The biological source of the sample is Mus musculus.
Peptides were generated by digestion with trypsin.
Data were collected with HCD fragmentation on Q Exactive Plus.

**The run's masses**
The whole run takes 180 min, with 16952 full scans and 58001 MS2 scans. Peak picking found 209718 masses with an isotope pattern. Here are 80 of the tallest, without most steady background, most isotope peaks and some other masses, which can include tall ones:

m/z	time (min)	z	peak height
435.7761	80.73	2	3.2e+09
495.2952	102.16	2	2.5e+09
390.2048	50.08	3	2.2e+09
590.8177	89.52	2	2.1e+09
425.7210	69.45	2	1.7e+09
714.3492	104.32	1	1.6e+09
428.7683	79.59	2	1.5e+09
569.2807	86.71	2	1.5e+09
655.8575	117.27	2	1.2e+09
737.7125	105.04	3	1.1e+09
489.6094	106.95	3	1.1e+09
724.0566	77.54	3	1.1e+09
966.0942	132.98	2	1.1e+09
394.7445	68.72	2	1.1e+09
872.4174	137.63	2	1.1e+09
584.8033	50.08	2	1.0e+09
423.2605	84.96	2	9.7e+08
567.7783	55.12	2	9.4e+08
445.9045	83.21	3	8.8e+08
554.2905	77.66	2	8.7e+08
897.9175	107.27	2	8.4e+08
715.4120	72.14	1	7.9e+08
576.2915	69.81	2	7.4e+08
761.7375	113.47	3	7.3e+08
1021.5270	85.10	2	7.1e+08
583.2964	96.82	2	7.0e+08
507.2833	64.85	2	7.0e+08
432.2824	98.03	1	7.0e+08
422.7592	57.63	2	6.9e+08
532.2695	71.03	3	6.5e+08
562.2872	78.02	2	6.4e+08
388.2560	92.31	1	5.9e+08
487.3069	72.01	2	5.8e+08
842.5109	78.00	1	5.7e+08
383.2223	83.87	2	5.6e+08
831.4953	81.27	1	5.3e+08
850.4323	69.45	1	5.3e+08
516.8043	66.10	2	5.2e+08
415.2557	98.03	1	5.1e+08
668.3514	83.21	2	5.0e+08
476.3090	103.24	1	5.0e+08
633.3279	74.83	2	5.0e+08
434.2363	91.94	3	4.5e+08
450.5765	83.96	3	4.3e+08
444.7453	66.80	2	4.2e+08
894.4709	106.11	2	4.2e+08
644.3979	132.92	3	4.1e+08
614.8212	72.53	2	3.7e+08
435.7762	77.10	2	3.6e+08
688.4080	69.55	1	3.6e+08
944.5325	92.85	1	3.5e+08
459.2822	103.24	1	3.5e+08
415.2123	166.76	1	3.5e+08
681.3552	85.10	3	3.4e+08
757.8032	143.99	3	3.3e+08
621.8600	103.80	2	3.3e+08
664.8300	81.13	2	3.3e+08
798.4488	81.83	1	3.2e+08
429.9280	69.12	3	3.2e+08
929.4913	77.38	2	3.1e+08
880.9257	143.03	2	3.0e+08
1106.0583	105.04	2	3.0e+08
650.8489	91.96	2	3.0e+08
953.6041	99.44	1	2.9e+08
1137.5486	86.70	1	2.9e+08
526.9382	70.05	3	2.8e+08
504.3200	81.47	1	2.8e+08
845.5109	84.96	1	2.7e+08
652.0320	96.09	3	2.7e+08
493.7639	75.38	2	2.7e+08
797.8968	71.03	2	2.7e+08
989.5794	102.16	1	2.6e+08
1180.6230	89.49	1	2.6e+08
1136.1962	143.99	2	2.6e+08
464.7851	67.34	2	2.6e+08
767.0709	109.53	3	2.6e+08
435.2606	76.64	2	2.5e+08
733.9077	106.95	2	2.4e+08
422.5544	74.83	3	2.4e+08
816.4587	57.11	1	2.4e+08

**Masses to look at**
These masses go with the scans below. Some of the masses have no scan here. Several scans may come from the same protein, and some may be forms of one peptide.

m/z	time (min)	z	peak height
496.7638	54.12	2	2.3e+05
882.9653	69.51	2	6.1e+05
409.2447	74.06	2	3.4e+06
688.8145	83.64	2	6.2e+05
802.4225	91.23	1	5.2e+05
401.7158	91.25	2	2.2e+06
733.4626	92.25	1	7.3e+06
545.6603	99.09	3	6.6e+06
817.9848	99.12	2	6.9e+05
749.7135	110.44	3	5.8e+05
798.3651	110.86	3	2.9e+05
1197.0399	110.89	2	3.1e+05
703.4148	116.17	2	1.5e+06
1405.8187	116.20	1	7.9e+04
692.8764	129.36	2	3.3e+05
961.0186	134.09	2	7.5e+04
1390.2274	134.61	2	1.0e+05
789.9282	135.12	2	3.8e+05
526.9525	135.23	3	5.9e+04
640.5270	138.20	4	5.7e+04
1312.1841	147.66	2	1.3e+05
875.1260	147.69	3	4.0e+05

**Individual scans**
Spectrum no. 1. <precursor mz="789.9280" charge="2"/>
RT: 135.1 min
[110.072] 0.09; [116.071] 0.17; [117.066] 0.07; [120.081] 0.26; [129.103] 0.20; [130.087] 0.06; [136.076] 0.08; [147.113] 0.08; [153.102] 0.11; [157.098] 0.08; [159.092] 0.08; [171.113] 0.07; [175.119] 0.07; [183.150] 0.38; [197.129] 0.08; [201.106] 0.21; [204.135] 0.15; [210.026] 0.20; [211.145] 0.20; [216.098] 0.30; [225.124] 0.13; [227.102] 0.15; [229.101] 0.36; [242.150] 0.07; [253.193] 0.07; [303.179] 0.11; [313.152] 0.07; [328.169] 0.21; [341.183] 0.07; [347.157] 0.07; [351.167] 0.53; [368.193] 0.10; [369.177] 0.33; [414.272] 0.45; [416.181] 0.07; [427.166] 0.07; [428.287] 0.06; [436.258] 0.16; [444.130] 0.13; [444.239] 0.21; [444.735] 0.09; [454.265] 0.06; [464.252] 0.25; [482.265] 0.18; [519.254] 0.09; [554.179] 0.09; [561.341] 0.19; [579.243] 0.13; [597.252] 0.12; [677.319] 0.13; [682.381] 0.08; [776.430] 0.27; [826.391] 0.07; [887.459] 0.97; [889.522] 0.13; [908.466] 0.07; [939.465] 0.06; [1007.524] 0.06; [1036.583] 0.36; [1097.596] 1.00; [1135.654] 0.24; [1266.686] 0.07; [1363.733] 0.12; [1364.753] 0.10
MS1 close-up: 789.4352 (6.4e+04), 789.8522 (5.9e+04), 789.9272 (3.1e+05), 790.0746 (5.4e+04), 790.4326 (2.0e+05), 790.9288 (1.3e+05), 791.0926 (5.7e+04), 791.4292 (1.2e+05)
Proposed peptide: TNPMVFLSQFPLGK (high, 99%)
From: HAUS augmin-like complex subunit 3 (Haus3, Q8QZX2)
Interpreted peaks: [(147.113, "y1"), (204.135, "y2"), (414.272, "y4"), (561.341, "y5"), (776.430, "y7"), (889.522, "y8"), (1036.583, "y9"), (1135.654, "y10"), (1266.686, "y11"), (1363.733, "y12"), (682.381, "y12 2+"), (216.098, "b2"), (313.152, "b3"), (129.103, "y1-H2O"), (130.087, "y1-NH3"), (436.258, "y8-H2O 2+"), (427.166, "b4-NH3"), (328.169, "internal PMV"), (120.081, "imm. F")]

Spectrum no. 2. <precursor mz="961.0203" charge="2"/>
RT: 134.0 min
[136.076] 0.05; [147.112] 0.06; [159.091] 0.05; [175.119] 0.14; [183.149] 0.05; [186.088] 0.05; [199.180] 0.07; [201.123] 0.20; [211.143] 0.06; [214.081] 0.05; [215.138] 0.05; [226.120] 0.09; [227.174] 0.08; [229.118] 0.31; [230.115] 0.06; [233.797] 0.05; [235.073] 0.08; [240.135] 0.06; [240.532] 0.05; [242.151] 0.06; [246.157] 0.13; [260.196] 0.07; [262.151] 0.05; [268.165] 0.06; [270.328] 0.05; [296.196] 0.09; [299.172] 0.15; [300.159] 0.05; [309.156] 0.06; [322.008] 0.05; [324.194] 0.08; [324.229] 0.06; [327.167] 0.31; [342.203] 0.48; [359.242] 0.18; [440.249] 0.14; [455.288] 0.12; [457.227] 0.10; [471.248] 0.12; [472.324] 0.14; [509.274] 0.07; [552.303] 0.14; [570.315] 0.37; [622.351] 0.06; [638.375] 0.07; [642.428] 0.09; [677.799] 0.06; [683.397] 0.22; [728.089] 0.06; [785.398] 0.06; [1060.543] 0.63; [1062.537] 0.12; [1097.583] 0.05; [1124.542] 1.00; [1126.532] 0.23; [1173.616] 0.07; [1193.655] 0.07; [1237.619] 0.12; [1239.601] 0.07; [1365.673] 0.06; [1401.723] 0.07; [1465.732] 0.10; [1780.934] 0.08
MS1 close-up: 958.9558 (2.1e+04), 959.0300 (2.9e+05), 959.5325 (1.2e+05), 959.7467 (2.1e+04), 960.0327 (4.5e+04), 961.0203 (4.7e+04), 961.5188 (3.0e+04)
Proposed peptide: EVILDLIPYENIM[Oxidation]VSR selected as M+1 (high, 99%)
From: Sulfhydryl oxidase 2 (Qsox2, Q3TMX7)
Interpreted peaks: [(175.119, "y1"), (262.151, "y2"), (1124.542, "y9"), (1237.619, "y10"), (1465.732, "y12"), (229.118, "b2"), (342.203, "b3"), (455.288, "b4"), (570.315, "b5"), (683.397, "b6"), (1060.543, "y9-CH4SO"), (324.194, "b3-H2O"), (552.303, "b5-H2O"), (201.123, "a2"), (183.149, "internal IP-CO"), (199.180, "internal IL-CO"), (211.143, "internal IP"), (227.174, "internal IL"), (324.229, "internal LIP"), (136.076, "imm. Y")]

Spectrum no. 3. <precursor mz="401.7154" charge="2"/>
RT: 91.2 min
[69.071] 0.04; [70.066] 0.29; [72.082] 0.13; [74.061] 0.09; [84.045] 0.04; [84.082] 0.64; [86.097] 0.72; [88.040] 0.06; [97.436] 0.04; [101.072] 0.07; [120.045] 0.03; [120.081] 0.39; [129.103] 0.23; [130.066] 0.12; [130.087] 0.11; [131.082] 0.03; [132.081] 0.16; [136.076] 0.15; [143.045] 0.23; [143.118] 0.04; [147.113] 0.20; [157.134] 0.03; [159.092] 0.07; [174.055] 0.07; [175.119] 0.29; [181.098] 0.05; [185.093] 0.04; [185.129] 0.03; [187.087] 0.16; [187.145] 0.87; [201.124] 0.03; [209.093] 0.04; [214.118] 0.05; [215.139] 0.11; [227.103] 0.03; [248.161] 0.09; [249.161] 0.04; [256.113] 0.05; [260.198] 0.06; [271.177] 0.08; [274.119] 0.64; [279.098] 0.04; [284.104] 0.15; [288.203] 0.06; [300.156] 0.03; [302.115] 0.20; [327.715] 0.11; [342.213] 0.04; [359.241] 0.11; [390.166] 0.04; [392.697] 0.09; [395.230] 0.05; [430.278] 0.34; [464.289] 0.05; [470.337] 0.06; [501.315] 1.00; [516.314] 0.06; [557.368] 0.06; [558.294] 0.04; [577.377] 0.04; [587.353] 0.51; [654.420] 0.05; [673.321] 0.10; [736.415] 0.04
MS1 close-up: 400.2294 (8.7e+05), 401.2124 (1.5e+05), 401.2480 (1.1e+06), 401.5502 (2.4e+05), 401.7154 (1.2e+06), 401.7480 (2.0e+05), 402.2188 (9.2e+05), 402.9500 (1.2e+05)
Proposed peptide: DWAAAIR (high, 99%)
From: Sulfhydryl oxidase 2 (Qsox2, Q3TMX7)
Interpreted peaks: [(175.119, "y1"), (288.203, "y2"), (359.241, "y3"), (430.278, "y4"), (501.315, "y5"), (302.115, "b2"), (271.177, "y2-NH3"), (342.213, "y3-NH3"), (284.104, "b2-H2O"), (88.040, "a1"), (274.119, "a2"), (214.118, "internal AAA"), (86.097, "imm. L/I"), (159.092, "imm. W")]

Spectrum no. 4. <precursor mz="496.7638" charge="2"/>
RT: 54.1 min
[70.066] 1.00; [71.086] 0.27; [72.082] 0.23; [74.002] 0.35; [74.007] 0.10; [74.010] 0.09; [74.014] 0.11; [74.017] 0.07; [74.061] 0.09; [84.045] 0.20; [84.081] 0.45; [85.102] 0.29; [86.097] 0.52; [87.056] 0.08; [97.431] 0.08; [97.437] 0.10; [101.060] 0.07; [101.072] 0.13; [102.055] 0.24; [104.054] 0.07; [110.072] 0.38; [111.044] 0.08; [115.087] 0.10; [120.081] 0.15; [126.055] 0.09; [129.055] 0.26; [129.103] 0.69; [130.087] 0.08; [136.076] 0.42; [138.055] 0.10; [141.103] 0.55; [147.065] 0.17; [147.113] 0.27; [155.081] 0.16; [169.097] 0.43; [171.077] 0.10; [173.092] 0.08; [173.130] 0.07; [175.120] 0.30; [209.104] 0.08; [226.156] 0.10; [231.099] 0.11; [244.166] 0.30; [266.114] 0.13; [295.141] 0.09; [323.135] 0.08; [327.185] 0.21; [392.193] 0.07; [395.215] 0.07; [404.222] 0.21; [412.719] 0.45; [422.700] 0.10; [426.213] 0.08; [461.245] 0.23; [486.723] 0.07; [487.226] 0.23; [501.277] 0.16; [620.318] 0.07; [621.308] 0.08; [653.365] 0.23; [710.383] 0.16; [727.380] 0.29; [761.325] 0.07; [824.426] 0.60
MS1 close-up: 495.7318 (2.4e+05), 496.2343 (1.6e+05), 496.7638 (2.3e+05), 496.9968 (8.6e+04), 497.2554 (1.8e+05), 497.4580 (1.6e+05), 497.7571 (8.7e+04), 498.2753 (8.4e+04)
Proposed peptide: APPPEPGATR (high, 99%)
From: Ran-binding protein 3 (Ranbp3, Q9CT10)
Interpreted peaks: [(175.120, "y1"), (404.222, "y4"), (501.277, "y5"), (727.380, "y7"), (824.426, "y8"), (412.719, "y8 2+"), (461.245, "y9 2+"), (169.097, "b2"), (141.103, "a2"), (70.066, "imm. P"), (74.061, "imm. T"), (84.045, "imm. E-H2O"), (102.055, "imm. E")]

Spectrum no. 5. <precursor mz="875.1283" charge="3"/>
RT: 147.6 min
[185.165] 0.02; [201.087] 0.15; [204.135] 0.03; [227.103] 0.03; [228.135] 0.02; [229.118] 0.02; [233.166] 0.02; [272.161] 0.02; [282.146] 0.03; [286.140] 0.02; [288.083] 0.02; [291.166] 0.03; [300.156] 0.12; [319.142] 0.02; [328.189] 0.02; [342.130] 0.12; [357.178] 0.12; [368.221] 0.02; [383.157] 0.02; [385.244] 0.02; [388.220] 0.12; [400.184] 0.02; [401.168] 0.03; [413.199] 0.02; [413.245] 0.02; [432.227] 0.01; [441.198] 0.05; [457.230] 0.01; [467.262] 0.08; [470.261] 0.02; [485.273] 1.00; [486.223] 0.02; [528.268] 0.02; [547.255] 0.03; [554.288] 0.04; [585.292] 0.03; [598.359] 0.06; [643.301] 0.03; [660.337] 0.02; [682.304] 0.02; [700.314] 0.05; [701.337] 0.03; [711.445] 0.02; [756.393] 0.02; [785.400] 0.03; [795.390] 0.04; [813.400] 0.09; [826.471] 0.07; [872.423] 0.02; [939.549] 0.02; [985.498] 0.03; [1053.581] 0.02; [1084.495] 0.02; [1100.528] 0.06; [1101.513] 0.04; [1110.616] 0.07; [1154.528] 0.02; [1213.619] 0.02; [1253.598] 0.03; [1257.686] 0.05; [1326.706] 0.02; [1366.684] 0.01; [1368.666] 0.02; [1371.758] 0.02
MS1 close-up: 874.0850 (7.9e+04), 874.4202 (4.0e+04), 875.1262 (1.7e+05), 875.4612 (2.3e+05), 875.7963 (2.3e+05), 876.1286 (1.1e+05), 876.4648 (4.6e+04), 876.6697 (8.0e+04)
Proposed peptide: AEVLDDGLPEDVLFGNLDLLPPSGK (high, 99%)
From: Cell cycle and apoptosis regulator protein 2 (Ccar2, Q8VDP4)
Interpreted peaks: [(204.135, "y2"), (291.166, "y3"), (388.220, "y4"), (485.273, "y5"), (598.359, "y6"), (711.445, "y7"), (826.471, "y8"), (939.549, "y9"), (1053.581, "y10"), (1110.616, "y11"), (1257.686, "y12"), (201.087, "b2"), (300.156, "b3"), (413.245, "b4"), (528.268, "b5"), (643.301, "b6"), (700.314, "b7"), (813.400, "b8"), (1154.528, "b11"), (1253.598, "b12"), (1366.684, "b13"), (467.262, "y5-H2O"), (282.146, "b3-H2O"), (682.304, "b7-H2O"), (795.390, "b8-H2O"), (272.161, "a3"), (385.244, "a4"), (785.400, "a8"), (227.103, "internal PE"), (228.135, "internal NL"), (229.118, "internal EV"), (286.140, "internal DGL"), (288.083, "internal DDG"), (319.142, "internal FGN"), (328.189, "internal VLD"), (342.130, "internal PED"), (400.184, "internal GNLD"), (401.168, "internal LDDG"), (432.227, "internal LFGN"), (441.198, "internal PEDV"), (457.230, "internal EVLD")]

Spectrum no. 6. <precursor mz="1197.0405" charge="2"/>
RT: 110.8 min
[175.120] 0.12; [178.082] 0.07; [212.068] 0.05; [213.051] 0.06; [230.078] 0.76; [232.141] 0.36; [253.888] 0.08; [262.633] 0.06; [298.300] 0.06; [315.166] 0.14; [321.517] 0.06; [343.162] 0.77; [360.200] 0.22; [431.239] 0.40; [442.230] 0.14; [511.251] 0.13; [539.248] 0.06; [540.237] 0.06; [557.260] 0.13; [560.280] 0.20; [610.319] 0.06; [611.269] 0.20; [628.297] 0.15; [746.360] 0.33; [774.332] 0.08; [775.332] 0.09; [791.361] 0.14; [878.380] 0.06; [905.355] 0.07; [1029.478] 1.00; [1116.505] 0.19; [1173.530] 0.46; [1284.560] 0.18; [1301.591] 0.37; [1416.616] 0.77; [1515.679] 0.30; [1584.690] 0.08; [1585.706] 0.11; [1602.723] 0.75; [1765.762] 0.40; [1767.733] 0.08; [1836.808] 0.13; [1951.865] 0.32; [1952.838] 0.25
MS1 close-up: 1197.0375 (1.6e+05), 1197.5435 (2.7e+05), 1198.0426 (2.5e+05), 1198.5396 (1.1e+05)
Proposed peptide: DNLVDAYSVDQGSPGEWEAQGR (high, 99%)
From: Sulfhydryl oxidase 2 (Qsox2, Q3TMX7)
Interpreted peaks: [(175.120, "y1"), (232.141, "y2"), (360.200, "y3"), (431.239, "y4"), (560.280, "y5"), (746.360, "y6"), (1029.478, "y9"), (1116.505, "y10"), (1173.530, "y11"), (1301.591, "y12"), (1416.616, "y13"), (1515.679, "y14"), (1602.723, "y15"), (1765.762, "y16"), (1836.808, "y17"), (1951.865, "y18"), (230.078, "b2"), (343.162, "b3"), (442.230, "b4"), (557.260, "b5"), (628.297, "b6"), (791.361, "b7"), (878.380, "b8"), (1284.560, "y12-NH3"), (1584.690, "y15-H2O"), (1585.706, "y15-NH3"), (212.068, "b2-H2O"), (213.051, "b2-NH3"), (539.248, "b5-H2O"), (540.237, "b5-NH3"), (611.269, "b6-NH3"), (774.332, "b7-NH3"), (315.166, "a3")]

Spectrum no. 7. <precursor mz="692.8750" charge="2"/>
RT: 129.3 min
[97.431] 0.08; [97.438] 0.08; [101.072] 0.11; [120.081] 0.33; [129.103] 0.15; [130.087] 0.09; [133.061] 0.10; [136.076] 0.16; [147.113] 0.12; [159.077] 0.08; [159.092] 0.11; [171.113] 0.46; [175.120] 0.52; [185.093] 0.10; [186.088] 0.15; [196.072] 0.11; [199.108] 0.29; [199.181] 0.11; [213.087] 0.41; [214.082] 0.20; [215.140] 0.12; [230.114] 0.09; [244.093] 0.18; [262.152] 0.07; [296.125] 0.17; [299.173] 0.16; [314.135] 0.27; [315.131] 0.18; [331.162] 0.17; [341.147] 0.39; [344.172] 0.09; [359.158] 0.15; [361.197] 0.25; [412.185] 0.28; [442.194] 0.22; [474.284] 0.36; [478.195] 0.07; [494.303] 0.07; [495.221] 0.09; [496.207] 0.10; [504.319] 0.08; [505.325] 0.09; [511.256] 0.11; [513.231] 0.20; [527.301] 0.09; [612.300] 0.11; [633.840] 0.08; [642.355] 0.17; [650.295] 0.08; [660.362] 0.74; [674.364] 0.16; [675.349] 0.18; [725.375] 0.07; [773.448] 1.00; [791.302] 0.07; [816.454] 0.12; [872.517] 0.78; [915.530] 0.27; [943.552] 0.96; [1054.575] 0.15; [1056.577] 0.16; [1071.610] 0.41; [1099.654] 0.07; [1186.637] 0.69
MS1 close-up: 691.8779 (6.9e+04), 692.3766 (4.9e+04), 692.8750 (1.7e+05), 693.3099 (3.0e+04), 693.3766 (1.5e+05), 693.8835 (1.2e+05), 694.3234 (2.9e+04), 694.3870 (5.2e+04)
Proposed peptide: TPDQAVLWLWR (high, 99%)
From: Sulfhydryl oxidase 2 (Qsox2, Q3TMX7)
Interpreted peaks: [(175.120, "y1"), (361.197, "y2"), (474.284, "y3"), (660.362, "y4"), (773.448, "y5"), (872.517, "y6"), (943.552, "y7"), (1071.610, "y8"), (1186.637, "y9"), (642.355, "y10 2+"), (199.108, "b2"), (314.135, "b3"), (442.194, "b4"), (513.231, "b5"), (612.300, "b6"), (344.172, "y2-NH3"), (1054.575, "y8-NH3"), (633.840, "y10-NH3 2+"), (296.125, "b3-H2O"), (495.221, "b5-H2O"), (496.207, "b5-NH3"), (171.113, "a2"), (185.093, "internal PD-CO"), (213.087, "internal PD"), (244.093, "internal DQ"), (299.173, "internal QAV"), (315.131, "internal DQA"), (341.147, "internal PDQ"), (412.185, "internal PDQA"), (511.256, "internal PDQAV"), (101.072, "imm. Q"), (159.092, "imm. W")]

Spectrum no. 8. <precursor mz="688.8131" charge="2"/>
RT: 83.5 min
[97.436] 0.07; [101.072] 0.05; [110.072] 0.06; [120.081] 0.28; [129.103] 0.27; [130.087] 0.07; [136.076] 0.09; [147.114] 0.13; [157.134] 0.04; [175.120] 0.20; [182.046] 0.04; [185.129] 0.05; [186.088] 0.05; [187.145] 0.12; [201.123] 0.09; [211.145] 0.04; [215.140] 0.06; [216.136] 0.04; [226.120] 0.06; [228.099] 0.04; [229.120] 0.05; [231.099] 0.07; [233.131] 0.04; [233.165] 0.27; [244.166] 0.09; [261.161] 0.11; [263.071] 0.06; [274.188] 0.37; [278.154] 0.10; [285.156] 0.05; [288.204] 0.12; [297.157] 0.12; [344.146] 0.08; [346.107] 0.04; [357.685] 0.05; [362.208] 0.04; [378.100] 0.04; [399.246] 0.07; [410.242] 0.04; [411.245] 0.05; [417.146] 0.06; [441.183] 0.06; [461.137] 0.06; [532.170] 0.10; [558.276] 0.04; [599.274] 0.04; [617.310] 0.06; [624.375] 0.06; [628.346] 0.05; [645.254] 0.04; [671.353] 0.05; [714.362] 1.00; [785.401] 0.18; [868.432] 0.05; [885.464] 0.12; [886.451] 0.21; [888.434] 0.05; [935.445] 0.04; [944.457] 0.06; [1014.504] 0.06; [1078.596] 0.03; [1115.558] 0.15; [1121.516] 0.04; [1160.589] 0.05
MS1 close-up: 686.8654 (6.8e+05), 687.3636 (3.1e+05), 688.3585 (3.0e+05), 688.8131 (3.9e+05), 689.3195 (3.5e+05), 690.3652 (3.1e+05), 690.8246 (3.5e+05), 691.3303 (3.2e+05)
Proposed peptide: IDDM[Oxidation]TAPPMDVR (high, 99%)
From: Replication protein A 32 kDa subunit (Rpa2, Q62193)
Interpreted peaks: [(175.120, "y1"), (274.188, "y2"), (617.310, "y5"), (714.362, "y6"), (357.685, "y6 2+"), (785.401, "y7"), (886.451, "y8"), (229.120, "b2"), (344.146, "b3"), (868.432, "y8-H2O"), (645.254, "b6-H2O"), (201.123, "a2"), (378.100, "internal DDM[Oxidation]"), (441.183, "internal PPMD")]

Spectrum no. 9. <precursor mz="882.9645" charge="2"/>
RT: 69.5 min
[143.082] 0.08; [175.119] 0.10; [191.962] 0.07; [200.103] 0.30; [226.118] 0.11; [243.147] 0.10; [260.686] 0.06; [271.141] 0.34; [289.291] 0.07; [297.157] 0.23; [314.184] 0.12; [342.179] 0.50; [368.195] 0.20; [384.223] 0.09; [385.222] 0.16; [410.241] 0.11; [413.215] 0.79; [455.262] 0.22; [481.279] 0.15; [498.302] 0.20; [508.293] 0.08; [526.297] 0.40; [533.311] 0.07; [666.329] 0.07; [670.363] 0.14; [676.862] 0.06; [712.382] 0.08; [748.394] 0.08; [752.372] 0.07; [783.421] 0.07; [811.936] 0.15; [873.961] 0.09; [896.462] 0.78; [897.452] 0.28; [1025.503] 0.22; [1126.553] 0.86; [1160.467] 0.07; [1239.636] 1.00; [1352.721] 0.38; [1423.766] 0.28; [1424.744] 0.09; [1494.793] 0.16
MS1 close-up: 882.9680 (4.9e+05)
Proposed peptide: AAGAAAIITEPEHTKER (fairly high, 90%)
From: Protein RCC2 (Rcc2, Q8BK67)
Interpreted peaks: [(175.119, "y1"), (533.311, "y4"), (670.363, "y5"), (896.462, "y7"), (1025.503, "y8"), (1126.553, "y9"), (1239.636, "y10"), (1352.721, "y11"), (676.862, "y11 2+"), (1423.766, "y12"), (712.382, "y12 2+"), (1494.793, "y13"), (783.421, "y14 2+"), (811.936, "y15 2+"), (143.082, "b2"), (200.103, "b3"), (271.141, "b4"), (342.179, "b5"), (413.215, "b6"), (526.297, "b7"), (508.293, "b7-H2O"), (243.147, "a4"), (314.184, "a5"), (385.222, "a6"), (498.302, "a7"), (873.961, "p-H2O 2+")]

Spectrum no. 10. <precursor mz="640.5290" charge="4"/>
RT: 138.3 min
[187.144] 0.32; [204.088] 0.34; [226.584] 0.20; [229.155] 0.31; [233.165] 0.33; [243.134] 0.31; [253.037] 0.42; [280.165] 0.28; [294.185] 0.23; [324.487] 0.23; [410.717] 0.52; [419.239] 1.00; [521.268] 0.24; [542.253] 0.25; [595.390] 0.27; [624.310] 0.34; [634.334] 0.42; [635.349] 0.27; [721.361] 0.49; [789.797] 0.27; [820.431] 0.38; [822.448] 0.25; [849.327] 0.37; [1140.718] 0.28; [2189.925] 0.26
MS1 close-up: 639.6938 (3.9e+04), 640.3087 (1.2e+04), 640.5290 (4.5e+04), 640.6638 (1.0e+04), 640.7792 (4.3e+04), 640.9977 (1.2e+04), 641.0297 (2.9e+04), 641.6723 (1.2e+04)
Proposed peptide: no confident match

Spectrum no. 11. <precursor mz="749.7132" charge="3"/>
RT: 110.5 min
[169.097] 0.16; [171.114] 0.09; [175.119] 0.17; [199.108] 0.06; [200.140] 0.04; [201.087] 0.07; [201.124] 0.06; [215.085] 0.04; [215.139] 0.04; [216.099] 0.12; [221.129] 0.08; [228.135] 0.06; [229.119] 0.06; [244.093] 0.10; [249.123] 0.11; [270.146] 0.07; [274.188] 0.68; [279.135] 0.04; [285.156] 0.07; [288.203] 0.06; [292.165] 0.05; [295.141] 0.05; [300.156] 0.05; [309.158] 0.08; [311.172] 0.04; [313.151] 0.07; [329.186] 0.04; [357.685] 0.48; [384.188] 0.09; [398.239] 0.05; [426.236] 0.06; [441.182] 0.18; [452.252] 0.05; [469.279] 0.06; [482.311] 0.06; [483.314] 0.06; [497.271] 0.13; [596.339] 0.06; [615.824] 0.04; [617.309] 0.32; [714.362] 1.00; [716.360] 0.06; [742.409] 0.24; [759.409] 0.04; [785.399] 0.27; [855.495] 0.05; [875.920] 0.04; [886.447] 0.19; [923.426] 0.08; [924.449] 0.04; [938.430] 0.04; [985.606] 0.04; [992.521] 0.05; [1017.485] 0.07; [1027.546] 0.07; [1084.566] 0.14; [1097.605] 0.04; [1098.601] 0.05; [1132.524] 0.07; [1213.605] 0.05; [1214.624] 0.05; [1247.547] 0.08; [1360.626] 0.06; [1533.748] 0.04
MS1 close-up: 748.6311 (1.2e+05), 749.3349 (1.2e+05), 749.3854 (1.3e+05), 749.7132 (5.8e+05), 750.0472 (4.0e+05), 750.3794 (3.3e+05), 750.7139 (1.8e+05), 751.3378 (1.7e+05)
Against scan 8, the neutral mass is about 870.51 Da heavier. Shared peaks include scan 8's y1, y2, y5, y6, y6 2+, y7 and y8.
Proposed peptide: APTNIVYKIDDMTAPPMDVR (high, 99%)
From: Replication protein A 32 kDa subunit (Rpa2, Q62193)
Interpreted peaks: [(175.119, "y1"), (274.188, "y2"), (617.309, "y5"), (309.158, "y5 2+"), (714.362, "y6"), (357.685, "y6 2+"), (785.399, "y7"), (886.447, "y8"), (1017.485, "y9"), (1132.524, "y10"), (1247.547, "y11"), (1360.626, "y12"), (169.097, "b2"), (270.146, "b3"), (384.188, "b4"), (497.271, "b5"), (596.339, "b6"), (759.409, "b7"), (615.824, "b11 2+"), (300.156, "y5-H2O 2+"), (1097.605, "b10-H2O"), (1213.605, "b11-NH3"), (469.279, "a5"), (171.114, "internal PT-CO"), (199.108, "internal PT"), (200.140, "internal NI-CO"), (201.124, "internal ID-CO"), (216.099, "internal TN"), (228.135, "internal NI"), (229.119, "internal ID"), (292.165, "internal YK"), (295.141, "internal PTN-H2O"), (313.151, "internal PTN"), (426.236, "internal PTNI"), (441.182, "internal PPMD")]

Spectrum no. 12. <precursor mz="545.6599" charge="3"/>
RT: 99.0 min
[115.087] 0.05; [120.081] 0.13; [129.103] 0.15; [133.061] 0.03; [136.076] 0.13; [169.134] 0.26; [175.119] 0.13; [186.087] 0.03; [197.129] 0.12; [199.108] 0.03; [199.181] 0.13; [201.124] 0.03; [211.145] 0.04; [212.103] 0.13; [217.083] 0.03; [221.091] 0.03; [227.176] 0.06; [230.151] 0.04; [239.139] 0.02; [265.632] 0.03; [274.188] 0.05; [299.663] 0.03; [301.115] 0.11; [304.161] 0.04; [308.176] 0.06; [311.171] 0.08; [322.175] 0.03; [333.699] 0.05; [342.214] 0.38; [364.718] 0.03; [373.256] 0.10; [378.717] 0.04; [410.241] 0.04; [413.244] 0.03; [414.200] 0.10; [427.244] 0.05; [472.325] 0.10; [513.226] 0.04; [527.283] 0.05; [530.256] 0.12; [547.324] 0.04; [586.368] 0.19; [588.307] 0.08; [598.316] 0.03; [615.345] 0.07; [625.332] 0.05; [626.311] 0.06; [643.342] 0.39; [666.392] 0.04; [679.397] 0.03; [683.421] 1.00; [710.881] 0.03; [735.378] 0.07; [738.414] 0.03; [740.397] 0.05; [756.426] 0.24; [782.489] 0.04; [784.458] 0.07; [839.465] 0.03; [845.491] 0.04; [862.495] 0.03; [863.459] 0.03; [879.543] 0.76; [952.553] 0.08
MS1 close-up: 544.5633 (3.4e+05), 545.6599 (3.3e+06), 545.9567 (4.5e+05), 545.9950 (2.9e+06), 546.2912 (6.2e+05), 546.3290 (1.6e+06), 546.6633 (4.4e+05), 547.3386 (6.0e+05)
Proposed peptide: TKDGQILPVPNVVVR (high, 99%)
From: Protein RCC2 (Rcc2, Q8BK67)
Interpreted peaks: [(175.119, "y1"), (274.188, "y2"), (373.256, "y3"), (472.325, "y4"), (586.368, "y5"), (683.421, "y6"), (342.214, "y6 2+"), (782.489, "y7"), (879.543, "y8"), (230.151, "b2"), (530.256, "b5"), (265.632, "b5 2+"), (643.342, "b6"), (322.175, "b6 2+"), (756.426, "b7"), (378.717, "b7 2+"), (427.244, "b8 2+"), (952.553, "b9"), (666.392, "y6-NH3"), (333.699, "y6-NH3 2+"), (513.226, "b5-NH3"), (625.332, "b6-H2O"), (626.311, "b6-NH3"), (738.414, "b7-H2O"), (615.345, "a6"), (169.134, "internal PV-CO"), (186.087, "internal GQ"), (197.129, "internal PV"), (199.181, "internal IL-CO"), (211.145, "internal LP"), (212.103, "internal PN"), (227.176, "internal IL"), (301.115, "internal DGQ"), (311.171, "internal VPN"), (410.241, "internal VPNV"), (414.200, "internal DGQI")]

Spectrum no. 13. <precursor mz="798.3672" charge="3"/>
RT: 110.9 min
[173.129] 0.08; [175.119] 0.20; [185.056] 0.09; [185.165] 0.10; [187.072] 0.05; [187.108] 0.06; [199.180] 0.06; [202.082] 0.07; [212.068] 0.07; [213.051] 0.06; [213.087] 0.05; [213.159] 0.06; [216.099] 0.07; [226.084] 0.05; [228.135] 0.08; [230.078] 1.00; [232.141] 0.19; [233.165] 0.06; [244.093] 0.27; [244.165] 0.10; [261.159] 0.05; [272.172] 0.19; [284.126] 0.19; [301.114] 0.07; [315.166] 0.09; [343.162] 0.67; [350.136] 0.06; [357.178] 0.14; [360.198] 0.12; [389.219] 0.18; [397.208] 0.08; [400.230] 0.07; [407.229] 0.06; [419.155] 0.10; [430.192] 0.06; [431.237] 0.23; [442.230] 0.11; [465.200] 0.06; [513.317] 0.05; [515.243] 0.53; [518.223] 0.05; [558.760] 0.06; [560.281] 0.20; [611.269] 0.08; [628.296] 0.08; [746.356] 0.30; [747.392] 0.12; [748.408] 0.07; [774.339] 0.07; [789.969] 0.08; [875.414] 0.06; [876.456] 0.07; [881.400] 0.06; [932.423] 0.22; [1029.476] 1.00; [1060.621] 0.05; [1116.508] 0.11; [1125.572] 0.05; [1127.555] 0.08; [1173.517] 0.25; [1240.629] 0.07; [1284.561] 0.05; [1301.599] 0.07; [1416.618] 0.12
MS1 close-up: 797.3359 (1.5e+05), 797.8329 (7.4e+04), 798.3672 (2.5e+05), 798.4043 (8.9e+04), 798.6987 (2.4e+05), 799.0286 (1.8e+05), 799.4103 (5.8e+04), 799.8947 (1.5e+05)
Same neutral mass as scan 6, at another charge and at about the same time. Shared peaks include that scan's y3, y4, y5, y6, y9, y10, y12 and y13.
Proposed peptide: DNLVDAYSVDQGSPGEWEAQGR (fairly high, 90%)
From: Sulfhydryl oxidase 2 (Qsox2, Q3TMX7)
Interpreted peaks: [(175.119, "y1"), (232.141, "y2"), (360.198, "y3"), (431.237, "y4"), (560.281, "y5"), (746.356, "y6"), (932.423, "y8"), (1029.476, "y9"), (515.243, "y9 2+"), (1116.508, "y10"), (558.760, "y10 2+"), (1301.599, "y12"), (1416.618, "y13"), (230.078, "b2"), (343.162, "b3"), (442.230, "b4"), (628.296, "b6"), (1284.561, "y12-NH3"), (212.068, "b2-H2O"), (213.051, "b2-NH3"), (611.269, "b6-NH3"), (774.339, "b7-NH3"), (202.082, "a2"), (315.166, "a3"), (185.165, "internal LV-CO"), (187.072, "internal DA"), (187.108, "internal SV"), (213.159, "internal LV"), (216.099, "internal DQ-CO"), (228.135, "internal NL"), (244.093, "internal DQ"), (284.126, "internal PGE"), (301.114, "internal DQG"), (350.136, "internal DAY"), (430.192, "internal SVDQ"), (465.200, "internal YSVD")]

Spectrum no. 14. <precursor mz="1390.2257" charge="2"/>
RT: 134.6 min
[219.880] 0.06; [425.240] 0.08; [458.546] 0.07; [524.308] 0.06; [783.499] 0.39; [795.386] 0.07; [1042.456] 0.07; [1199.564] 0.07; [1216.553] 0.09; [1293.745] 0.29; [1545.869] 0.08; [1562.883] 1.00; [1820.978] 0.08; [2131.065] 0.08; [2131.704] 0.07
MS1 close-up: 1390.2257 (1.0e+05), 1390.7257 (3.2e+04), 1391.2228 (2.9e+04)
Proposed peptide: TFITSDFM[Oxidation]TGVPATPGNEIPVEVVLK selected as M+1 (low, 60%)
From: GMP synthase [glutamine-hydrolyzing] (Gmps, Q3THK7), if the peptide is right
Interpreted peaks: [(783.499, "y7"), (1293.745, "y12"), (1562.883, "y15"), (1216.553, "b11"), (1545.869, "y15-NH3"), (1042.456, "b9-H2O"), (425.240, "internal PVEV"), (524.308, "internal PVEVV")]

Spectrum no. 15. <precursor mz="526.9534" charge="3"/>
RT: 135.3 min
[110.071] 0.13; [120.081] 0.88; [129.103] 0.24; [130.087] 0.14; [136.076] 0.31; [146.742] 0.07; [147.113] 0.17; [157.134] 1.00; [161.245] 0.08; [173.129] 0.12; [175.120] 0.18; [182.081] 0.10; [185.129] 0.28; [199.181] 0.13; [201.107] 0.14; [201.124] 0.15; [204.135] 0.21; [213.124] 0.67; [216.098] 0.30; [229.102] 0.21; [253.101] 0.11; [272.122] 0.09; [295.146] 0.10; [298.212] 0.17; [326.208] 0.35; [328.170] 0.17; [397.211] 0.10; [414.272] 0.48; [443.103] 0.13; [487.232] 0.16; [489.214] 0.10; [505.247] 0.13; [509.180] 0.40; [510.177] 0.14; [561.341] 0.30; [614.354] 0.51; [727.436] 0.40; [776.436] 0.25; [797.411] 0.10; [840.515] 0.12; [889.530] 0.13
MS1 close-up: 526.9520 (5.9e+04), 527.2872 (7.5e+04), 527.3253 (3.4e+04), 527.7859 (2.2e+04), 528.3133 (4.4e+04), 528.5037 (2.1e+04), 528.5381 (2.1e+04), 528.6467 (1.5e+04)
The same neutral mass as scan 1, at another charge and at about the same time. The peaks in common include that scan's b2, y1, y2, y4, y5 and y7.
Proposed peptide: TNPMVFLSQFPLGK (high, 99%)
From: HAUS augmin-like complex subunit 3 (Haus3, Q8QZX2)
Interpreted peaks: [(147.113, "y1"), (204.135, "y2"), (414.272, "y4"), (561.341, "y5"), (776.436, "y7"), (216.098, "b2"), (129.103, "y1-H2O"), (130.087, "y1-NH3"), (328.170, "internal PMV"), (120.081, "imm. F")]

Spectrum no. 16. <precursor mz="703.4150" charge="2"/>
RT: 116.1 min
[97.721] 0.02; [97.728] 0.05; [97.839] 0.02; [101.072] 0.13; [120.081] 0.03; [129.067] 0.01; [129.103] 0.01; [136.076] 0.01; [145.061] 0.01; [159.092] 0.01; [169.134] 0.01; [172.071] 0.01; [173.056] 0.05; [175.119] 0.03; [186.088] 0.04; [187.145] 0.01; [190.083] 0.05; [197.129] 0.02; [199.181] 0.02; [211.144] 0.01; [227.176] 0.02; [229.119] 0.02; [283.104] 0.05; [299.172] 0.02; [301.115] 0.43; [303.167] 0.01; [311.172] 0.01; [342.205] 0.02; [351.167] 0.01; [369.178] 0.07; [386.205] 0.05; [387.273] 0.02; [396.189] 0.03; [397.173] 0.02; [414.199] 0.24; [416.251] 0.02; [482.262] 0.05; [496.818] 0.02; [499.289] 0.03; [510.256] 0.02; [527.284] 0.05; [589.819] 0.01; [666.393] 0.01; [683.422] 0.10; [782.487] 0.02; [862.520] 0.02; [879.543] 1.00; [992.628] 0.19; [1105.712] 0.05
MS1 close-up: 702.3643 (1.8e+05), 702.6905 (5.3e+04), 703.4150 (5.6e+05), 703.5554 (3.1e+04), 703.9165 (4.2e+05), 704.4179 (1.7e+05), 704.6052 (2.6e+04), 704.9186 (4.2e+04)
Against scan 12, this peptide measures about 229.14 Da lighter. The peaks in common include that scan's y1, y6, y7 and y8. Moved by the same mass: that scan's b5 to 301.115 (b3 here), b6 to 414.199 (b4 here), b7 to 527.284 (b5 here).
Proposed peptide: DGQILPVPNVVVR (high, 99%)
From: Protein RCC2 (Rcc2, Q8BK67)
Interpreted peaks: [(175.119, "y1"), (683.422, "y6"), (782.487, "y7"), (879.543, "y8"), (992.628, "y9"), (496.818, "y9 2+"), (1105.712, "y10"), (173.056, "b2"), (301.115, "b3"), (414.199, "b4"), (527.284, "b5"), (666.393, "y6-NH3"), (862.520, "y8-NH3"), (283.104, "b3-H2O"), (396.189, "b4-H2O"), (397.173, "b4-NH3"), (510.256, "b5-NH3"), (145.061, "a2"), (386.205, "a4"), (499.289, "a5"), (169.134, "internal PV-CO"), (186.088, "internal GQ"), (197.129, "internal PV"), (199.181, "internal IL-CO"), (211.144, "internal LP"), (227.176, "internal IL"), (299.172, "internal GQI"), (311.172, "internal VPN"), (101.072, "imm. Q")]

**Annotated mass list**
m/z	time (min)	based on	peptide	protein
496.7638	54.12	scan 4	APPPEPGATR	Ranbp3
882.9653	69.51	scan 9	AAGAAAIITEPEHTKER	Rcc2
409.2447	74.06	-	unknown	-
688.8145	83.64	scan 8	IDDM[Oxidation]TAPPMDVR	Rpa2
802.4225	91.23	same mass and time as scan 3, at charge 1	DWAAAIR	Qsox2
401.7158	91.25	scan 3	DWAAAIR	Qsox2
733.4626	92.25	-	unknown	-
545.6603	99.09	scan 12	TKDGQILPVPNVVVR	Rcc2
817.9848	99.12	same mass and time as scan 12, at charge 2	TKDGQILPVPNVVVR	Rcc2
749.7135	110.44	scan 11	APTNIVYKIDDMTAPPMDVR	Rpa2
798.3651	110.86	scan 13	DNLVDAYSVDQGSPGEWEAQGR	Qsox2
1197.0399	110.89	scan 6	DNLVDAYSVDQGSPGEWEAQGR	Qsox2
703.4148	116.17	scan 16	DGQILPVPNVVVR	Rcc2
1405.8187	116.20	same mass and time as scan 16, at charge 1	DGQILPVPNVVVR	Rcc2
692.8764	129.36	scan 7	TPDQAVLWLWR	Qsox2
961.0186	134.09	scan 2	EVILDLIPYENIM[Oxidation]VSR selected as M+1	Qsox2
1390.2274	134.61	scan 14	TFITSDFM[Oxidation]TGVPATPGNEIPVEVVLK selected as M+1 (uncertain)	Gmps, if the peptide is right
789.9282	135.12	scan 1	TNPMVFLSQFPLGK	Haus3
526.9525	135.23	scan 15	TNPMVFLSQFPLGK	Haus3
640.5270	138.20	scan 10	unknown	-
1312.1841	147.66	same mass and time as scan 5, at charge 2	AEVLDDGLPEDVLFGNLDLLPPSGK	Ccar2
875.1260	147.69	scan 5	AEVLDDGLPEDVLFGNLDLLPPSGK	Ccar2

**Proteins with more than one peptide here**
- Scans 2, 3, 6, 7 and 13: 4 peptides of Sulfhydryl oxidase 2 (Qsox2, Q3TMX7). These scans cover residues 104-110, 219-234, 490-500 and 559-580 of its 692 residues.
- Scans 8 and 11: 2 peptides of Replication protein A 32 kDa subunit (Rpa2, Q62193). These scans cover residues 86-105 of its 270 residues.
- Scans 9, 12 and 16: 3 peptides of Protein RCC2 (Rcc2, Q8BK67). These scans cover residues 76-92 and 317-331 of its 520 residues.